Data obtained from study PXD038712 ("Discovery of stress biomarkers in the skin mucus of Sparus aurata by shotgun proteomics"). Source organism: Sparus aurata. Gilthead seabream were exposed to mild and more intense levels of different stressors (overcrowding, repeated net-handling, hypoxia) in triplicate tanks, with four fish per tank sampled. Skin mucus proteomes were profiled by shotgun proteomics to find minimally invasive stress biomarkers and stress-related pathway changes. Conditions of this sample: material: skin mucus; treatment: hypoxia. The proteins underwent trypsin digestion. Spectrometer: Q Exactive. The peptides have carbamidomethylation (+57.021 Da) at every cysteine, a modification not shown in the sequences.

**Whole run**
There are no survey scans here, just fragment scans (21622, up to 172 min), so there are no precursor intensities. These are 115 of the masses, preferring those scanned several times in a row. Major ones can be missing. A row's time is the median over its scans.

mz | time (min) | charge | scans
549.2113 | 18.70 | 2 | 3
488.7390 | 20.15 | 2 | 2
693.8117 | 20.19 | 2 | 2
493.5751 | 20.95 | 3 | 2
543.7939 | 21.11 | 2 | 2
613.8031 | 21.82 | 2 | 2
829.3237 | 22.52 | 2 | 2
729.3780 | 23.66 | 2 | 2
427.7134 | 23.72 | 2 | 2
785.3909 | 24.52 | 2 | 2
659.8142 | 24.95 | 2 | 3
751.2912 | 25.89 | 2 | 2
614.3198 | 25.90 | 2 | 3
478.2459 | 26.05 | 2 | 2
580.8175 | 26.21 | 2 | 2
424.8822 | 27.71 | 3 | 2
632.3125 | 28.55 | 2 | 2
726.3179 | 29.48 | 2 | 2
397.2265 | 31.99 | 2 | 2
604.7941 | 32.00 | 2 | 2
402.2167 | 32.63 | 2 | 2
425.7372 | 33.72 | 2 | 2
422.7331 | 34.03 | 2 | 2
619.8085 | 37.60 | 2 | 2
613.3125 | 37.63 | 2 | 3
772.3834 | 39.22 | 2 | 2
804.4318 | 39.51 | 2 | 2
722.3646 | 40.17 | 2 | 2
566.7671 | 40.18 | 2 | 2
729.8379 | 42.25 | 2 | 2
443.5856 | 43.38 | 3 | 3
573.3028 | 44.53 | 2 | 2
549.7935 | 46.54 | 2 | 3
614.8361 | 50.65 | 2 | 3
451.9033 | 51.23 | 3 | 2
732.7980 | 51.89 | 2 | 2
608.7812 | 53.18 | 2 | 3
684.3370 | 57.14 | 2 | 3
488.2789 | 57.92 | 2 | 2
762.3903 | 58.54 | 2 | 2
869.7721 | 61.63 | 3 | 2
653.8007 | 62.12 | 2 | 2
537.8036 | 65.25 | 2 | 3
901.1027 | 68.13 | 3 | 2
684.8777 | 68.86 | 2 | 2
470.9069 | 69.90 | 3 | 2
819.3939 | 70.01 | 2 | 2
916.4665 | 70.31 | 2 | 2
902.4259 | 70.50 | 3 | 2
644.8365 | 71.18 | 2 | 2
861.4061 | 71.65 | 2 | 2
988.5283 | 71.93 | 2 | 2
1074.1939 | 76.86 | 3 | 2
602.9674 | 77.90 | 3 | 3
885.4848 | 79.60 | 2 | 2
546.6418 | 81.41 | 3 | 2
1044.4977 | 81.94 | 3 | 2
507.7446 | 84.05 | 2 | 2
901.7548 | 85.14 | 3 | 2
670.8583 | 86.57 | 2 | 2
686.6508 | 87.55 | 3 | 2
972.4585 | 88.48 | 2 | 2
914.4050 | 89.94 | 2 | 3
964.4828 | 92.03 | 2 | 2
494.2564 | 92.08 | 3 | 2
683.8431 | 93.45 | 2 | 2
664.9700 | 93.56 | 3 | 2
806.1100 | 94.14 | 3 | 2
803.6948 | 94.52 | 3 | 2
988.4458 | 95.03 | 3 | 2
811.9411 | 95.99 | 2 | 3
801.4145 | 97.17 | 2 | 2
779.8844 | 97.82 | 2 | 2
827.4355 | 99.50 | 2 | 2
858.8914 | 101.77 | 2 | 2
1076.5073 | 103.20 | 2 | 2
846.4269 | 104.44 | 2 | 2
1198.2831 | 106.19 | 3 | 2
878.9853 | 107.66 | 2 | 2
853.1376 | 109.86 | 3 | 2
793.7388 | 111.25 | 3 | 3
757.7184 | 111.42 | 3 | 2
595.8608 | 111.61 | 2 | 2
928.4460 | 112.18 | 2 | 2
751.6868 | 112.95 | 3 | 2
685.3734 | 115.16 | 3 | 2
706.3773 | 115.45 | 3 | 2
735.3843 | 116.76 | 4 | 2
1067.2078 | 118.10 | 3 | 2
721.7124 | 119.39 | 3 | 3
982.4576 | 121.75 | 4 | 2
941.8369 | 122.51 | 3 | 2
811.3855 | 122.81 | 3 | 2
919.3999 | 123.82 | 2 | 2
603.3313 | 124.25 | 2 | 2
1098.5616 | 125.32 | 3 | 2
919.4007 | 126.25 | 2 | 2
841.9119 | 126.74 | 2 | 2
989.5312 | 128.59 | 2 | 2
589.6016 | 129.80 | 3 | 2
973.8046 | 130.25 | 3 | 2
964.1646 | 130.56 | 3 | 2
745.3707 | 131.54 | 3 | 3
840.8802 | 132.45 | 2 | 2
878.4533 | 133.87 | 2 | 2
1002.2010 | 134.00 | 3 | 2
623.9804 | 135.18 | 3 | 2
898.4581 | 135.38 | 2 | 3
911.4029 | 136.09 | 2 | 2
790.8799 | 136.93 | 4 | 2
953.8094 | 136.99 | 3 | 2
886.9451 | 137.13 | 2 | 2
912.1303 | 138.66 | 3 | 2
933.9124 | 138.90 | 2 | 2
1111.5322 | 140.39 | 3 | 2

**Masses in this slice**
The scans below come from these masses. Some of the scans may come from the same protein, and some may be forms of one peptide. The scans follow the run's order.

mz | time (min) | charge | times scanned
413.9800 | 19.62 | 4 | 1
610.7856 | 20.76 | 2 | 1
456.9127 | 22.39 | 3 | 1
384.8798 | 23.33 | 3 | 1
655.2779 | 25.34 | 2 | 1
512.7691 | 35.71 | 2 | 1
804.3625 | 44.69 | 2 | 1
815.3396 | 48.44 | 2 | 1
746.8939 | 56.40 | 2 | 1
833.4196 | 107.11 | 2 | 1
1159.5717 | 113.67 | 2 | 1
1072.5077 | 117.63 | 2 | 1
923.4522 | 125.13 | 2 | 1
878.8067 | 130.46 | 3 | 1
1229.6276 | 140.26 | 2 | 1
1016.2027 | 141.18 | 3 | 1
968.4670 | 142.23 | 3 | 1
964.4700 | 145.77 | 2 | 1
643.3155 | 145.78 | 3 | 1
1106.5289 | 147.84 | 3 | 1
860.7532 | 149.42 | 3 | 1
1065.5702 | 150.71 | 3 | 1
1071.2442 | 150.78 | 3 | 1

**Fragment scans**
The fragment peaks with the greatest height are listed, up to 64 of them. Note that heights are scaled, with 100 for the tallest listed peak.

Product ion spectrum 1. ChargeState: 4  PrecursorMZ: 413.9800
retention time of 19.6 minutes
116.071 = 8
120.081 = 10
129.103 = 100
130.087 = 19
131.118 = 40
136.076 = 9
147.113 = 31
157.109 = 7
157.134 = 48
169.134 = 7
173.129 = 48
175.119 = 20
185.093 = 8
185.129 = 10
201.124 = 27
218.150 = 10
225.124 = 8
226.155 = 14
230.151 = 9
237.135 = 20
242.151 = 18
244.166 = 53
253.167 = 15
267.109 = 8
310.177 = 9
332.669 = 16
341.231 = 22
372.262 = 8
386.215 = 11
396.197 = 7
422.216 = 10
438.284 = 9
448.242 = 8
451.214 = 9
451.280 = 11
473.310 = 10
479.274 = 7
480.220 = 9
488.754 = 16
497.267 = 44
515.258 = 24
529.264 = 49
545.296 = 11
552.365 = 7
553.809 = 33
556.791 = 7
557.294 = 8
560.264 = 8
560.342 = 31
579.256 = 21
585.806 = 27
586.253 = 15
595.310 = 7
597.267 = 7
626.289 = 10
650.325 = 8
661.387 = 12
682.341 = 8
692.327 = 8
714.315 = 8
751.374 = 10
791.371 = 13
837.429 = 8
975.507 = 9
Assigned peaks: 129.103 (y1-H2O) | 130.087 (y1-NH3) | 147.113 (y1) | 225.124 (b2-NH3) | 226.155 (y2-H2O) | 242.151 (b2) | 244.166 (y2) | 372.262 (y3) | 473.310 (y4) | 556.791 (y10++) | 557.294 (y10++ isotope) | 560.342 (y5) | 661.387 (y6) | 975.507 (y9)
Plausible peptides:
1. LQTVVHENATSTKPK: 99%
Protein: AIG1-type G domain-containing protein (A0A671U0M7)

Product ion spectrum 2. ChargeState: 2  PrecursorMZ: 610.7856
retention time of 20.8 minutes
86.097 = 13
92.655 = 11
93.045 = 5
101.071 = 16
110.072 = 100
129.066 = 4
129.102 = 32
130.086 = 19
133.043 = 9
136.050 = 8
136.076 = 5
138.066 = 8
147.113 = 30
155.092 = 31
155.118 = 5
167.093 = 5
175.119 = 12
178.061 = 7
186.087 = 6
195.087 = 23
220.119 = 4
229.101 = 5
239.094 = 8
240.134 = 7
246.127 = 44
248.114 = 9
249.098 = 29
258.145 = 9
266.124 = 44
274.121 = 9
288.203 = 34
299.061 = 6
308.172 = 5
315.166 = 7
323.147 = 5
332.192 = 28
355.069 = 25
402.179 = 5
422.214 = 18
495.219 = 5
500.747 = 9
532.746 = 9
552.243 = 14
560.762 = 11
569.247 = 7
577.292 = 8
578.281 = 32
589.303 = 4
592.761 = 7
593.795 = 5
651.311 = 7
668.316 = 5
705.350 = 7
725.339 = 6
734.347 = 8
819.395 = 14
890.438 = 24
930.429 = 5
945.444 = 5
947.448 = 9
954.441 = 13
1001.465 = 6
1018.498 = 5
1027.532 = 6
Assigned peaks: 86.097 (imm. L/I) | 101.071 (imm. Q) | 133.043 (a1) | 175.119 (y1) | 246.127 (a2) | 274.121 (b2) | 288.203 (y2) | 402.179 (b3) | 577.292 (y5) | 705.350 (y6) | 819.395 (y7) | 930.429 (y8-NH3) | 947.448 (y8)
Plausible peptides:
1. CLQNQSSDIR: 99%
Protein: GCN1 activator of EIF2AK4 (GCN1, A0A671VNW3)

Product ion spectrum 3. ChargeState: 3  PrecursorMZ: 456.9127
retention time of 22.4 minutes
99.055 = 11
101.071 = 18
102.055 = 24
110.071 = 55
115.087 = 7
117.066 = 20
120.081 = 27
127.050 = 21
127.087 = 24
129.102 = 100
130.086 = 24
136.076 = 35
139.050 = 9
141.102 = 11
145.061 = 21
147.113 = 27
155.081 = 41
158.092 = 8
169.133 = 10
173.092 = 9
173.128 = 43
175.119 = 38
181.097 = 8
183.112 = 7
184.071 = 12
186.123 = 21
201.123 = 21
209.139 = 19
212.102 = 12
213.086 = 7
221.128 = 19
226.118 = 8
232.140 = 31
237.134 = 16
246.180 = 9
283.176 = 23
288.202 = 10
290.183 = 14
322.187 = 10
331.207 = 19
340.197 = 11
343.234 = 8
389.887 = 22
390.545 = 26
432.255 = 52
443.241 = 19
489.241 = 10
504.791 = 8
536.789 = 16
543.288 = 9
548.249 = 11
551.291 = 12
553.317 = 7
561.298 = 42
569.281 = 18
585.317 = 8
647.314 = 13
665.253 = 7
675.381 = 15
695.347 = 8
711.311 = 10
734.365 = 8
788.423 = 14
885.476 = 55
Assigned peaks: 102.055 (imm. E) | 117.066 (a2) | 127.050 (b2-H2O) | 145.061 (b2) | 158.092 (y1-NH3) | 175.119 (y1) | 184.071 (b3-H2O) | 212.102 (internal-GPG) | 232.140 (y2) | 283.176 (internal-PGK) | 331.207 (y3) | 340.197 (internal-GPGK) | 389.887 (y12+++) | 432.255 (y4) | 443.241 (y9++) | 543.288 (y5-H2O) | 561.298 (y5) | 695.347 (b9) | 788.423 (y8) | 885.476 (y9)
Plausible peptides:
1. GSGPGKPGGIETVGR: 99%
Protein: ArfGAP with SH3 domain, ankyrin repeat and PH domain 2b (asap2b, A0A671VZ50)

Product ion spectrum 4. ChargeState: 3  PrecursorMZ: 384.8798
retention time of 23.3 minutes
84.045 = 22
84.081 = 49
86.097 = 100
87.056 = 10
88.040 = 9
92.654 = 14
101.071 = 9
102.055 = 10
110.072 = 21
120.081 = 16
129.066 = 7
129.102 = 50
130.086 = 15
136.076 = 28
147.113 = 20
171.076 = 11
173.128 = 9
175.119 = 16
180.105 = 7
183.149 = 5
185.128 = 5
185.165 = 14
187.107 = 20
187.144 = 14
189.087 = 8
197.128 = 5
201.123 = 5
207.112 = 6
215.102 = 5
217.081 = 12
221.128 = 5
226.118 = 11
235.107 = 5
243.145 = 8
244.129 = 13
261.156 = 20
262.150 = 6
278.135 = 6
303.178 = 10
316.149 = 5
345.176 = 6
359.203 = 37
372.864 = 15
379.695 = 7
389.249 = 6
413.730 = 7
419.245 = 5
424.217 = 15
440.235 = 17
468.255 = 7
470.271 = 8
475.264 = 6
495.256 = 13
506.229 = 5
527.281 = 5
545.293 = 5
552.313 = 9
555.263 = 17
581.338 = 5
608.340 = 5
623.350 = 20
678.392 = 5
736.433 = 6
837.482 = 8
Assigned peaks: 84.081 (imm. K-NH3) | 86.097 (imm. L/I) | 87.056 (imm. N) | 88.040 (imm. D) | 129.102 (y1-H2O) | 130.086 (y1-NH3) | 136.076 (imm. Y) | 147.113 (y1) | 243.145 (y2-H2O) | 244.129 (y2-NH3) | 261.156 (y2) | 316.149 (internal-TDV) | 345.176 (b3) | 424.217 (y3) | 495.256 (y4) | 527.281 (b5-H2O) | 545.293 (b5) | 608.340 (y5)
Plausible peptides:
1. KTDVTLAYNK: 99%
Protein: Complement C1q-like protein 4 (LOC115589657, A0A671W0Q7)

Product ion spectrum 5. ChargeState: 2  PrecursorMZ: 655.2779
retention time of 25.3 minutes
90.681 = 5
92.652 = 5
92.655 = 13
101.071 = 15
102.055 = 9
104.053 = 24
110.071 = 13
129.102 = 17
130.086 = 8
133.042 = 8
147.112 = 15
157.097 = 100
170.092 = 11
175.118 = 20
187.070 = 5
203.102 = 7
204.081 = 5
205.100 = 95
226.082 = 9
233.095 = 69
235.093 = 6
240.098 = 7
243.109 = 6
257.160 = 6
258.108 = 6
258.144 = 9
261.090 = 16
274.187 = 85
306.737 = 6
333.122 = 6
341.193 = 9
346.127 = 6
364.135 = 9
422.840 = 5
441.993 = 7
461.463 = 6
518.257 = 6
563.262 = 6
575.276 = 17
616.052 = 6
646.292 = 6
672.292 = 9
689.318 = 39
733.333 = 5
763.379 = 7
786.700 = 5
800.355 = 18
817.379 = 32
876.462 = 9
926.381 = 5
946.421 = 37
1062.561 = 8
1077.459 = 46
Assigned peaks: 101.071 (imm. Q) | 102.055 (imm. E) | 104.053 (imm. M) | 175.118 (y1) | 187.070 (internal-GE) | 205.100 (a2) | 233.095 (b2) | 240.098 (internal-EQ-H2O) | 243.109 (internal-QN) | 257.160 (y2-NH3) | 258.108 (internal-EQ) | 261.090 (internal-ME) | 274.187 (y2) | 346.127 (b3-H2O) | 364.135 (b3) | 518.257 (y4) | 575.276 (y5) | 672.292 (y6-NH3) | 689.318 (y6) | 800.355 (y7-NH3) | 817.379 (y7) | 946.421 (y8) | 1077.459 (y9)
Plausible peptides:
1. TMMEQNGEDVR: 99%
Protein: Apolipoprotein Eb (apoeb, A0A2R2UKZ3)

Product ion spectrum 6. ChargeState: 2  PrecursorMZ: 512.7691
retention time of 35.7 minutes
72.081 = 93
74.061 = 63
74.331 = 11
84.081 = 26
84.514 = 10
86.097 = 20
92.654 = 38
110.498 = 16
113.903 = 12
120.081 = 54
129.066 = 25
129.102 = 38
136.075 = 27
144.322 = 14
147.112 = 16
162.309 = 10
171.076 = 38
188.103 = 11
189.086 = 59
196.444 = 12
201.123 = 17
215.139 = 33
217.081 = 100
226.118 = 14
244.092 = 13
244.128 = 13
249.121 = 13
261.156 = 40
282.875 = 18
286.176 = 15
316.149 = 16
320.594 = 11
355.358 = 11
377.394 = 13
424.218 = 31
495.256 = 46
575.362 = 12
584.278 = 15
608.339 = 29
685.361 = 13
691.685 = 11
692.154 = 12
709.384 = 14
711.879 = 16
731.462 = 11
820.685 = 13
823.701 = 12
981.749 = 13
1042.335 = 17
Relative to scan 4, the neutral mass is about 128.09 Da lighter. The peaks in common include that scan's y1, y2, y3, y4 and y5. Moved by the same mass: scan 4's b3 to 217.081 (b2 here).
Assigned peaks: 72.081 (imm. V) | 74.061 (a1) | 84.081 (imm. K-NH3) | 86.097 (imm. L/I) | 129.102 (y1-H2O) | 136.075 (imm. Y) | 147.112 (y1) | 189.086 (a2) | 201.123 (internal-VT) | 215.139 (internal-TL) | 217.081 (b2) | 244.128 (y2-NH3) | 261.156 (y2) | 286.176 (internal-TLA) | 316.149 (b3) | 424.218 (y3) | 495.256 (y4) | 608.339 (y5) | 709.384 (y6)
Plausible peptides:
1. TDVTLAYNK: 99%
Protein: Complement C1q-like protein 4 (LOC115589657, A0A671W0Q7)

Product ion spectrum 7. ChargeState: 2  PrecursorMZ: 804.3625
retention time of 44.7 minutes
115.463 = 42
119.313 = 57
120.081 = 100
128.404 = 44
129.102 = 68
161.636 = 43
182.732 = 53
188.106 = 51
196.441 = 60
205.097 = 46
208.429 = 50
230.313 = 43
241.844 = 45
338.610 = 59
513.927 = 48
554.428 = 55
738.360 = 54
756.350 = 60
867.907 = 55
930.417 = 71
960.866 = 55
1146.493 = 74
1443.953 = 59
Assigned peaks: 120.081 (imm. F) | 129.102 (y1-H2O) | 205.097 (b2) | 756.350 (y8) | 930.417 (y10) | 1146.493 (y12)
Plausible peptides:
1. FGGSLSESSSSSSGGFK: 90%
Protein: Nuclear pore complex protein Nup153 (ptdss1b, A0A671U210)

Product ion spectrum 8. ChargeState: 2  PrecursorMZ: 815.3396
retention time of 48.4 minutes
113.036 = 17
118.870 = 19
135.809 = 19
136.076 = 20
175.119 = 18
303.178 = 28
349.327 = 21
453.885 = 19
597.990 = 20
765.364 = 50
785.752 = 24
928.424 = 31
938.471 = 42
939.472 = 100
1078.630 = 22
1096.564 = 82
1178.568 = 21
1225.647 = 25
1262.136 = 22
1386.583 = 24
Assigned peaks: 136.076 (imm. Y) | 175.119 (y1) | 765.364 (y7) | 928.424 (y8) | 1386.583 (y12)
Plausible peptides:
1. QDVDDEYGNASFNR: 90%
Protein: SWI/SNF related BAF chromatin remodeling complex subunit ATPase 4a (SMARCA4, A0A671YKX8)

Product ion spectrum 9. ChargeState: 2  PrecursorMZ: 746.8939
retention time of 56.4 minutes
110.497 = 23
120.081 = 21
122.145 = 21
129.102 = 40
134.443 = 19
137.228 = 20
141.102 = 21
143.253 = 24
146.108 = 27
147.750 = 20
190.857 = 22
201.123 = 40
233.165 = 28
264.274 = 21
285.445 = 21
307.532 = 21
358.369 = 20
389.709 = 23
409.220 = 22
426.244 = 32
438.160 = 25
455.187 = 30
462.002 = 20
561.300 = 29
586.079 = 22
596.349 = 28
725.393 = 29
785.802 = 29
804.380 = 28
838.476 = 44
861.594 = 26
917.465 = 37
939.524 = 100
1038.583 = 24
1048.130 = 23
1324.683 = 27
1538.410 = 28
Assigned peaks: 141.102 (a2) | 409.220 (y4-NH3) | 426.244 (y4) | 438.160 (b5-NH3) | 455.187 (b5) | 596.349 (y6) | 725.393 (y7) | 838.476 (y8) | 939.524 (y9) | 1038.583 (y10) | 1324.683 (y13)
Plausible peptides:
1. PADGNVTLEVAPGPR: 99%
Protein: Uncharacterized LOC115594137 (si:dkey-250d21.1, A0A671VPK0)

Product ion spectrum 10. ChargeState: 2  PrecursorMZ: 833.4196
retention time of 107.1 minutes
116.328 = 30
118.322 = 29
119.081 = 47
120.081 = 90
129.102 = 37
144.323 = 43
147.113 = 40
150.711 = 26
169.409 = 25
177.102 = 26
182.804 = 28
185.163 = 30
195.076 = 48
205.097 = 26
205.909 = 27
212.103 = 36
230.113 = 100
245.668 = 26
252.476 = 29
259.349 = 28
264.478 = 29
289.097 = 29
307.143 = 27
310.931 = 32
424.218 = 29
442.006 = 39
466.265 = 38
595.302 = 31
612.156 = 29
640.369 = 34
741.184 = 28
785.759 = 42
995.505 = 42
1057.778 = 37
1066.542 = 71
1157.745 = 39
Assigned peaks: 120.081 (imm. F) | 129.102 (y1-H2O) | 147.113 (y1) | 212.103 (b2-H2O) | 230.113 (b2) | 466.265 (y4) | 595.302 (y5) | 995.505 (y9) | 1066.542 (y10)
Plausible peptides:
1. TQEQLASELAEFTAK: 90%
Protein: Radixin-like (LOC115577265, A0A671W4A2)

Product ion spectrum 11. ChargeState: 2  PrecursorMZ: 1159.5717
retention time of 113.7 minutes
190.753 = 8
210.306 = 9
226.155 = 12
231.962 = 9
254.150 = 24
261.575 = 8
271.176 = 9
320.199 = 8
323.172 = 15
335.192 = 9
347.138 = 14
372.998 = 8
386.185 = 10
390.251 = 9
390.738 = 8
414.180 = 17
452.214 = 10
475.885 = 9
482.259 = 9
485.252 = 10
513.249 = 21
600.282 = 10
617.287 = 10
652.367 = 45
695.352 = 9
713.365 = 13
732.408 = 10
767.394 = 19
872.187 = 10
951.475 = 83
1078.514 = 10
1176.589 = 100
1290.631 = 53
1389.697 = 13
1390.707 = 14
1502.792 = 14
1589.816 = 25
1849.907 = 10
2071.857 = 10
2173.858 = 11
Assigned peaks: 254.150 (internal-PGV) | 323.172 (internal-PQP) | 335.192 (y3) | 347.138 (internal-CVS) | 414.180 (internal-PGVC) | 452.214 (b5-H2O) | 482.259 (y4) | 513.249 (internal-PGVCV) | 600.282 (internal-PGVCVS) | 652.367 (y6) | 695.352 (y13++) | 767.394 (y7) | 951.475 (y9) | 1176.589 (y11) | 1290.631 (y12) | 1389.697 (y13) | 1390.707 (y13 isotope) | 1502.792 (y14) | 1589.816 (y15)
Plausible peptides:
1. SEPGVCVSLVNPQPSN(deam)GLFSTK: 90%
Protein: Leucine--tRNA ligase, cytoplasmic (LARS1, A0A671UWT6)

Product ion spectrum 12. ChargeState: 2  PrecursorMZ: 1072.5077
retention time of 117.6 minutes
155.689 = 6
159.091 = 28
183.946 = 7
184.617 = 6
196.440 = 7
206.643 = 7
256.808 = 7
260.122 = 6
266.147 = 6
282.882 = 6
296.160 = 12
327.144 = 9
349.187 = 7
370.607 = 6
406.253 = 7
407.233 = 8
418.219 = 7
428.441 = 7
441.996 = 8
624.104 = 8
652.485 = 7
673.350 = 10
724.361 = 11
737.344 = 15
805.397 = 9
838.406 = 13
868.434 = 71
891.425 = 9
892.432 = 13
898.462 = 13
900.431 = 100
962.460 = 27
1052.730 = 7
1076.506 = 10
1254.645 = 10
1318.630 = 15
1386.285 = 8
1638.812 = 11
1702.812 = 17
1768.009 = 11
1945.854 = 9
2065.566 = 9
Assigned peaks: no ion series assigned
Plausible peptides: no peptide assigned

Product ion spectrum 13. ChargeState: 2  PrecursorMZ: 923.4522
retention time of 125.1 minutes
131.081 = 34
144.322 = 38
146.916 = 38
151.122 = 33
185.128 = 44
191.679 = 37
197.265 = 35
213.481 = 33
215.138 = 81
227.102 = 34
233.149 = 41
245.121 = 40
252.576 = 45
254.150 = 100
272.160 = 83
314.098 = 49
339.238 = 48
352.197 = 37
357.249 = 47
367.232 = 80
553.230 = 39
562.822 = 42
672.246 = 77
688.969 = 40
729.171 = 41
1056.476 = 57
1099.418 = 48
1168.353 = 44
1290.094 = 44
Assigned peaks: 185.128 (b2) | 215.138 (y2-H2O) | 233.149 (y2) | 254.150 (b3-H2O) | 272.160 (b3) | 367.232 (b4-H2O) | 672.246 (internal-PDSNEE) | 1056.476 (b10)
Plausible peptides:
1. IASLPDSNEEIDDTILT: 90%
Protein: GCN1 activator of EIF2AK4 (GCN1, A0A671VNW3)

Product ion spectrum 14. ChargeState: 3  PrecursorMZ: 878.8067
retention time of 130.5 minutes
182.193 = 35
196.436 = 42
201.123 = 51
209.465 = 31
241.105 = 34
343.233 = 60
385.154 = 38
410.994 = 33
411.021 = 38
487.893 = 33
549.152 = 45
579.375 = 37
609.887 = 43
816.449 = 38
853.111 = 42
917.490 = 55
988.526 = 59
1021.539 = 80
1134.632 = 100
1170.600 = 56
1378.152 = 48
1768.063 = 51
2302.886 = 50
Assigned peaks: 201.123 (internal-SI) | 343.233 (y3) | 816.449 (y8) | 917.490 (y9) | 988.526 (y10) | 1021.539 (b10) | 1134.632 (b11) | 1170.600 (y12-NH3)
Plausible peptides:
1. NVLQHSTGLALLEAQAATGSITDPVK: 60%
Protein: Plectin (pleca, A0A671YRC3), if the peptide is right

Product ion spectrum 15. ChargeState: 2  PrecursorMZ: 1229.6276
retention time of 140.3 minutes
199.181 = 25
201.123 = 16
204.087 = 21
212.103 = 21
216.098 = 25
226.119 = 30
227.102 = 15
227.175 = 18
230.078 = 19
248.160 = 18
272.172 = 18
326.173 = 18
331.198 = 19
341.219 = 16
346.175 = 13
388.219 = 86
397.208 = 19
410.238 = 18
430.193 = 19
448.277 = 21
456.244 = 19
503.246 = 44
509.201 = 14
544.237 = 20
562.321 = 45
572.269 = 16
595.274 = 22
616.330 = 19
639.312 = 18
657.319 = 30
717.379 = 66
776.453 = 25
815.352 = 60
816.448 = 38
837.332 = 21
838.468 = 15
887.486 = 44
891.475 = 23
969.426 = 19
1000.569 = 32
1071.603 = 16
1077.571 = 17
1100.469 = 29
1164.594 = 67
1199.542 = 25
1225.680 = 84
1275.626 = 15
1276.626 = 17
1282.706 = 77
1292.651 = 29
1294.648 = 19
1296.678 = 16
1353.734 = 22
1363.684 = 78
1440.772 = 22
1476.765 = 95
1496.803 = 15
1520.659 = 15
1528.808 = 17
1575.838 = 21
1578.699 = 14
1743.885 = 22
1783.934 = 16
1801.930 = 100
Assigned peaks: 199.181 (a2) | 227.175 (b2) | 248.160 (y2) | 326.173 (internal-PEV) | 341.219 (b3) | 430.193 (internal-LNDS) | 448.277 (y4) | 456.244 (b4) | 562.321 (y5) | 639.312 (b6-H2O) | 657.319 (b6) | 776.453 (y7) | 891.475 (y8) | 1077.571 (y9) | 1164.594 (y10) | 1275.626 (y11-NH3) | 1276.626 (y11-NH3 isotope) | 1292.651 (y11) | 1294.648 (b12) | 1363.684 (y12) | 1476.765 (y13) | 1575.838 (y14) | 1783.934 (y16-H2O) | 1801.930 (y16)
Plausible peptides:
1. LLNDSNPEVLAQSWDTINSITK: 99%
Protein: GCN1 activator of EIF2AK4 (GCN1, A0A671VNW3)

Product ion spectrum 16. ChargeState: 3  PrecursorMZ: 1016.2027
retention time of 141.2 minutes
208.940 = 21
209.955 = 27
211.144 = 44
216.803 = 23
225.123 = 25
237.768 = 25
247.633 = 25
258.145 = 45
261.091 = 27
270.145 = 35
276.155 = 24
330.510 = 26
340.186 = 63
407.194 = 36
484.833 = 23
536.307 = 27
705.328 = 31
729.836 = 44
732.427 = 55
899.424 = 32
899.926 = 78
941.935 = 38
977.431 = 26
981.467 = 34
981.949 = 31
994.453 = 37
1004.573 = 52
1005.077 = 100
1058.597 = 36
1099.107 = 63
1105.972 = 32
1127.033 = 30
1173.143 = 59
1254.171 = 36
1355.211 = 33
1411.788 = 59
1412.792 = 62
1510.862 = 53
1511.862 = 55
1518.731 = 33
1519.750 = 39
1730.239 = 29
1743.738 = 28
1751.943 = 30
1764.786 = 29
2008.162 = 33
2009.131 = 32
Assigned peaks: 211.144 (b2) | 258.145 (y2-H2O) | 276.155 (y2) | 340.186 (b3) | 536.307 (y4) | 732.427 (y6) | 1004.573 (y18++) | 1005.077 (y18++ isotope) | 1411.788 (y12) | 1412.792 (y12 isotope) | 1510.862 (y13) | 1511.862 (y13 isotope) | 1518.731 (b14-H2O) | 2008.162 (y18)
Plausible peptides:
1. PIESNYFGMPLSTVVSPERPIPVFIEK: 90%
Protein: Rho GTPase-activating protein 35 (ARHGAP35, A0A671W3B9)

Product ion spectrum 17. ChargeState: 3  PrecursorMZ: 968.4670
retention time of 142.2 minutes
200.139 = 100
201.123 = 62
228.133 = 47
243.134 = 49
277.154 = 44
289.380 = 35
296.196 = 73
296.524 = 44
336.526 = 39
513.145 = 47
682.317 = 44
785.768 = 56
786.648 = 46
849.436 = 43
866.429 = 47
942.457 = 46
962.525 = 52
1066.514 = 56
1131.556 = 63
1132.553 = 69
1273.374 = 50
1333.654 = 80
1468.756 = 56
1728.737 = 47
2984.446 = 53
Assigned peaks: 201.123 (b2) | 296.196 (b3-H2O) | 682.317 (y5) | 866.429 (y7) | 1066.514 (y19++) | 1131.556 (y9) | 1132.553 (y9 isotope)
Plausible peptides:
1. LSIVDDEPTLDGMGMVVHQALTEYNR: 60%
Protein: Armadillo like helical domain containing 3 (ARMH3, A0A671TNX2), if the peptide is right

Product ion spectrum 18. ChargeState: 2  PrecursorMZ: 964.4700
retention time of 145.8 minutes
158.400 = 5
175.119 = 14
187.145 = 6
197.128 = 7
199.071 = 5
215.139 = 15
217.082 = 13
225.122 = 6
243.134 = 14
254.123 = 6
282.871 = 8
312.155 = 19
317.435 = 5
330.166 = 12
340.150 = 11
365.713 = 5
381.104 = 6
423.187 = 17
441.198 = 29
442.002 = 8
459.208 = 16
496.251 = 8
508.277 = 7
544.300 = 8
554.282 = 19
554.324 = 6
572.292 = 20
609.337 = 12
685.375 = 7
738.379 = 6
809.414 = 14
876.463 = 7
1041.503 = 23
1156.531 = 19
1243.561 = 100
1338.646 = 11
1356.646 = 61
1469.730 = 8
Assigned peaks: 175.119 (y1) | 199.071 (internal-DT-H2O) | 215.139 (a2) | 217.082 (internal-DT) | 225.122 (b2-H2O) | 243.134 (b2) | 330.166 (a3) | 340.150 (b3-H2O) | 441.198 (b4-H2O) | 459.208 (b4) | 496.251 (y4) | 544.300 (a5) | 554.282 (b5-H2O) | 572.292 (b5) | 609.337 (y5) | 685.375 (b6) | 738.379 (y6) | 809.414 (y7) | 1041.503 (y9) | 1156.531 (y10) | 1243.561 (y11) | 1338.646 (y12-H2O) | 1356.646 (y12) | 1469.730 (y13)
Plausible peptides:
1. ELDTLISDTMAELGTYR: 99%
Protein: Apolipoprotein Eb (apoeb, A0A2R2UKZ3)

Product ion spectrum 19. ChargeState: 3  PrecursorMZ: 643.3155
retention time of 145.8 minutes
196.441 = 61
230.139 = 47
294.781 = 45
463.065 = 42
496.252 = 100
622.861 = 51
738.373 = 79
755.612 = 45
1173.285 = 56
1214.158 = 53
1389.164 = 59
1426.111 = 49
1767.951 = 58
Assigned peaks: 496.252 (y4) | 738.373 (y6)
Plausible peptides:
1. ELDTLISDTMAELGTYR: 60%
Protein: Apolipoprotein Eb (apoeb, A0A2R2UKZ3), if the peptide is right

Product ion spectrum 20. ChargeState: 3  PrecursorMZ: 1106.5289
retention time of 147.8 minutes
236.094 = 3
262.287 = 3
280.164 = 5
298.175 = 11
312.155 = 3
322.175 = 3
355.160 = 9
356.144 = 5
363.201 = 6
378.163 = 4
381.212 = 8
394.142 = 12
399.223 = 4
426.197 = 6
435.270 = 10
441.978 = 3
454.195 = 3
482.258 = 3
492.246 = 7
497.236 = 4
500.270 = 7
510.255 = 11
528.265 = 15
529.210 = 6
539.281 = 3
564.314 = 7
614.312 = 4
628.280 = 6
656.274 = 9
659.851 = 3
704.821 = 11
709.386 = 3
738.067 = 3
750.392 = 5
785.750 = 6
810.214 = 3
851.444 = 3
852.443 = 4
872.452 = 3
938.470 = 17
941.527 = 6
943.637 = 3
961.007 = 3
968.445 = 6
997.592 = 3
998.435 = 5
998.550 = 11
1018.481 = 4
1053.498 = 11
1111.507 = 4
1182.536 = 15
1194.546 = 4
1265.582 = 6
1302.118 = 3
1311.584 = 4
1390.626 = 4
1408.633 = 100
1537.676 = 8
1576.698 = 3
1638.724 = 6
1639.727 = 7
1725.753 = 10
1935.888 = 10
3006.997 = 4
Assigned peaks: 280.164 (internal-PIS-H2O) | 298.175 (internal-PIS) | 356.144 (internal-EPE) | 378.163 (internal-DYV) | 394.142 (b3) | 399.223 (internal-PIST) | 435.270 (y3) | 528.265 (internal-PISTE) | 564.314 (y4) | 628.280 (a5) | 656.274 (b5) | 704.821 (y11++) | 750.392 (y5) | 851.444 (y6) | 938.470 (y7) | 968.445 (y16++) | 998.435 (b8) | 1053.498 (y8) | 1111.507 (b9) | 1182.536 (y9) | 1194.546 (b10-H2O) | 1265.582 (b11-H2O) | 1311.584 (y10) | 1390.626 (y11-H2O) | 1408.633 (y11) | 1537.676 (y12) | 1638.724 (y13) | 1639.727 (y13 isotope) | 1725.753 (y14) | 1935.888 (y16)
Plausible peptides:
1. MFDYVINDLTAVPISTEPEEDSTWEFLR: 99%
Protein: Spermine synthase (SMS, A0A671TST9)

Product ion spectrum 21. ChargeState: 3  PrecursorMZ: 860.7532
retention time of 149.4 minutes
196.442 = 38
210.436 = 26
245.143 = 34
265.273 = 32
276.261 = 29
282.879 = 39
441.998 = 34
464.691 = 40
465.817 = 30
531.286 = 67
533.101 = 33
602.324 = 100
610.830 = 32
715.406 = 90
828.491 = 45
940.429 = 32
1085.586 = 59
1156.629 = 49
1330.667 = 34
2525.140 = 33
Assigned peaks: 531.286 (y4) | 602.324 (y5) | 715.406 (y6) | 828.491 (y7) | 1085.586 (y9) | 1156.629 (y10)
Plausible peptides:
1. PNM(ox)SDLGQSLYAMAEQLIALENR: 50%
2. PNMSDLGQSLYAM(ox)AEQLIALENR: 35%
Protein: Complement C1q-like protein 4 (LOC115589657, A0A671W0Q7)

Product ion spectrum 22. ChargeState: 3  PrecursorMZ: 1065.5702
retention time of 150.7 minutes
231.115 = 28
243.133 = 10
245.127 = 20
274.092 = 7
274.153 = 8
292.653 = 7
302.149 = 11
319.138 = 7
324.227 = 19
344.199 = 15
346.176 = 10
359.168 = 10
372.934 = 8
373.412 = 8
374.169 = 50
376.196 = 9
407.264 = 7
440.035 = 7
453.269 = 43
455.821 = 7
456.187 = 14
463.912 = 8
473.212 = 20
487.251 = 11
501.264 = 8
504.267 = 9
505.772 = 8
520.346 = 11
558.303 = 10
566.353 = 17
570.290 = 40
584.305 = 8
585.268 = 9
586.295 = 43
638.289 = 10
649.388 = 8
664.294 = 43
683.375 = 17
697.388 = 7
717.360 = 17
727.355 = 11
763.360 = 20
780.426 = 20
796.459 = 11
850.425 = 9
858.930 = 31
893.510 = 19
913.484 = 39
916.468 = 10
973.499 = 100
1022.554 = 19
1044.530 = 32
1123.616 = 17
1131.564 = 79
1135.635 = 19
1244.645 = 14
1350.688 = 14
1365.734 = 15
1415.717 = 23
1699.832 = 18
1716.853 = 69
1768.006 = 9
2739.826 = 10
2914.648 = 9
Assigned peaks: 231.115 (b2) | 243.133 (internal-IE) | 245.127 (internal-PF) | 302.149 (internal-PGF) | 319.138 (internal-FGN) | 324.227 (internal-PII) | 344.199 (b3) | 359.168 (internal-PGFG) | 374.169 (internal-PFE) | 407.264 (internal-PVPI) | 453.269 (internal-PIIE) | 473.212 (internal-PGFGN) | 487.251 (y8++) | 504.267 (y4) | 520.346 (internal-PVPII) | 566.353 (internal-PIIEI) | 570.290 (internal-PFEPV) | 585.268 (internal-PLVCD) | 586.295 (internal-PGFGNL) | 649.388 (internal-PVPIIE) | 664.294 (y5) | 717.360 (b6) | 763.360 (y6) | 850.425 (y16-NH3++) | 858.930 (y16++) | 913.484 (b8) | 973.499 (y8) | 1044.530 (y9) | 1123.616 (b10) | 1131.564 (y10) | 1244.645 (y11) | 1365.734 (b12) | 1415.717 (y13) | 1699.832 (y16-NH3) | 1716.853 (y16)
Plausible peptides:
1. MVLPFEPVPIIEIPGFGNLSAPLVCDELK: 99%
Protein: Leucine--tRNA ligase, cytoplasmic (LARS1, A0A671UWT6)

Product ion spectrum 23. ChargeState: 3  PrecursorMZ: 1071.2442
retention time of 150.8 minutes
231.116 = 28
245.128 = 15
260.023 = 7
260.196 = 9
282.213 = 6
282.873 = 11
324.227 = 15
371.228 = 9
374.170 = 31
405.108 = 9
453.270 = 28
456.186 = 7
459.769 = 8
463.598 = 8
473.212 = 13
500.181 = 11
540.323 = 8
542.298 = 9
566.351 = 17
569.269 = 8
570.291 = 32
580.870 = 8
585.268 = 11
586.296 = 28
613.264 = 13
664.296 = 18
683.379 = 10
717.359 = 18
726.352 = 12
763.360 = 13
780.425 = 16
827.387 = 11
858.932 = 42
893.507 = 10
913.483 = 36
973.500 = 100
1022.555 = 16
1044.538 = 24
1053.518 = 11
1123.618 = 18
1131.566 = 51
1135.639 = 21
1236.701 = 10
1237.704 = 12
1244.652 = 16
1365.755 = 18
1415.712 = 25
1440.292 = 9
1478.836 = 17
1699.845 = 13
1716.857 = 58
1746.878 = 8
Assigned peaks: 231.116 (b2) | 245.128 (internal-PF) | 260.196 (y2) | 324.227 (internal-PII) | 371.228 (y3-H2O) | 374.170 (internal-PFE) | 405.108 (internal-CDE) | 453.270 (internal-PIIE) | 566.351 (internal-PIIEI) | 570.291 (internal-PFEPV) | 585.268 (internal-PLVCD) | 664.296 (y5) | 717.359 (b6) | 763.360 (y6) | 913.483 (b8) | 973.500 (y8) | 1044.538 (y9) | 1123.618 (b10) | 1131.566 (y10) | 1236.701 (b11) | 1237.704 (b11 isotope) | 1244.652 (y11) | 1365.755 (b12) | 1415.712 (y13) | 1478.836 (b13)
Plausible peptides:
1. MVLPFEPVPIIEIP(ox)GFGNLSAPLVCDELK via the M+1 peak: 85%
Protein: Leucine--tRNA ligase, cytoplasmic (LARS1, A0A671UWT6)

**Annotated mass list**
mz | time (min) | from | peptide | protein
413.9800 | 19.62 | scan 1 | LQTVVHENATSTKPK | AIG1-type G domain-containing protein (A0A671U0M7)
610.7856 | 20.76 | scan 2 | CLQNQSSDIR | GCN1
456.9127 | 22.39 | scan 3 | GSGPGKPGGIETVGR | asap2b
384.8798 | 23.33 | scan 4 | KTDVTLAYNK | Complement C1q-like protein 4 (A0A671W0Q7)
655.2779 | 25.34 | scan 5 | TMMEQNGEDVR | apoeb
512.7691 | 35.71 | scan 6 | TDVTLAYNK | Complement C1q-like protein 4 (A0A671W0Q7)
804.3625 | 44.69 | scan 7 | FGGSLSESSSSSSGGFK | ptdss1b
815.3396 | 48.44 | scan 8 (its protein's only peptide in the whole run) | QDVDDEYGNASFNR | SMARCA4 (rests on one peptide)
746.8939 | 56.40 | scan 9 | PADGNVTLEVAPGPR | si:dkey-250d21.1
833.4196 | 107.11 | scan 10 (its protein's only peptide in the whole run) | TQEQLASELAEFTAK | Radixin-like (A0A671W4A2) (rests on one peptide)
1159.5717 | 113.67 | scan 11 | SEPGVCVSLVNPQPSN(deam)GLFSTK | LARS1
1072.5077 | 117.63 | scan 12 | not assigned | -
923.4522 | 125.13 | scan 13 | IASLPDSNEEIDDTILT | GCN1
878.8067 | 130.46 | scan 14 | NVLQHSTGLALLEAQAATGSITDPVK (uncertain) | pleca, if the peptide is right
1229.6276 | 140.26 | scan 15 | LLNDSNPEVLAQSWDTINSITK | GCN1
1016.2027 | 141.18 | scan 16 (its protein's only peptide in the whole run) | PIESNYFGMPLSTVVSPERPIPVFIEK | ARHGAP35 (rests on one peptide)
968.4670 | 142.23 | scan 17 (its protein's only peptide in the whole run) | LSIVDDEPTLDGMGMVVHQALTEYNR (uncertain) | ARMH3, if the peptide is right (rests on one peptide)
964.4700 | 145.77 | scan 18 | ELDTLISDTMAELGTYR | apoeb
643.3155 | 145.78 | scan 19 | ELDTLISDTMAELGTYR (uncertain) | apoeb, if the peptide is right
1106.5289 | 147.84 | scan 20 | MFDYVINDLTAVPISTEPEEDSTWEFLR | SMS
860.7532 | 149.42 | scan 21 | PNM(ox)SDLGQSLYAMAEQLIALENR (site uncertain) | Complement C1q-like protein 4 (A0A671W0Q7)
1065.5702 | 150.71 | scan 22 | MVLPFEPVPIIEIPGFGNLSAPLVCDELK | LARS1
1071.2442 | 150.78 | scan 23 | MVLPFEPVPIIEIP(ox)GFGNLSAPLVCDELK via the M+1 peak | LARS1

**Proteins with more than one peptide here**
- Scans 2, 13 and 15: 3 peptides of GCN1 activator of EIF2AK4 (GCN1, A0A671VNW3). These scans cover residues 2184-2205, 2542-2551 and 2640-2656 of its 2656 residues.
- Scans 4, 6 and 21: 3 peptides of Complement C1q-like protein 4 (LOC115589657, A0A671W0Q7). These scans cover residues 6-28 and 55-64 of its 175 residues.
- Scans 5 and 18: 2 peptides of Apolipoprotein Eb (apoeb, A0A2R2UKZ3). These scans cover residues 64-80 and 129-139 of its 276 residues. Scan 19 may belong here too.
- Scans 11, 22 and 23: 2 peptides of Leucine--tRNA ligase, cytoplasmic (LARS1, A0A671UWT6). These scans cover residues 432-460 and 1073-1094 of its 1186 residues.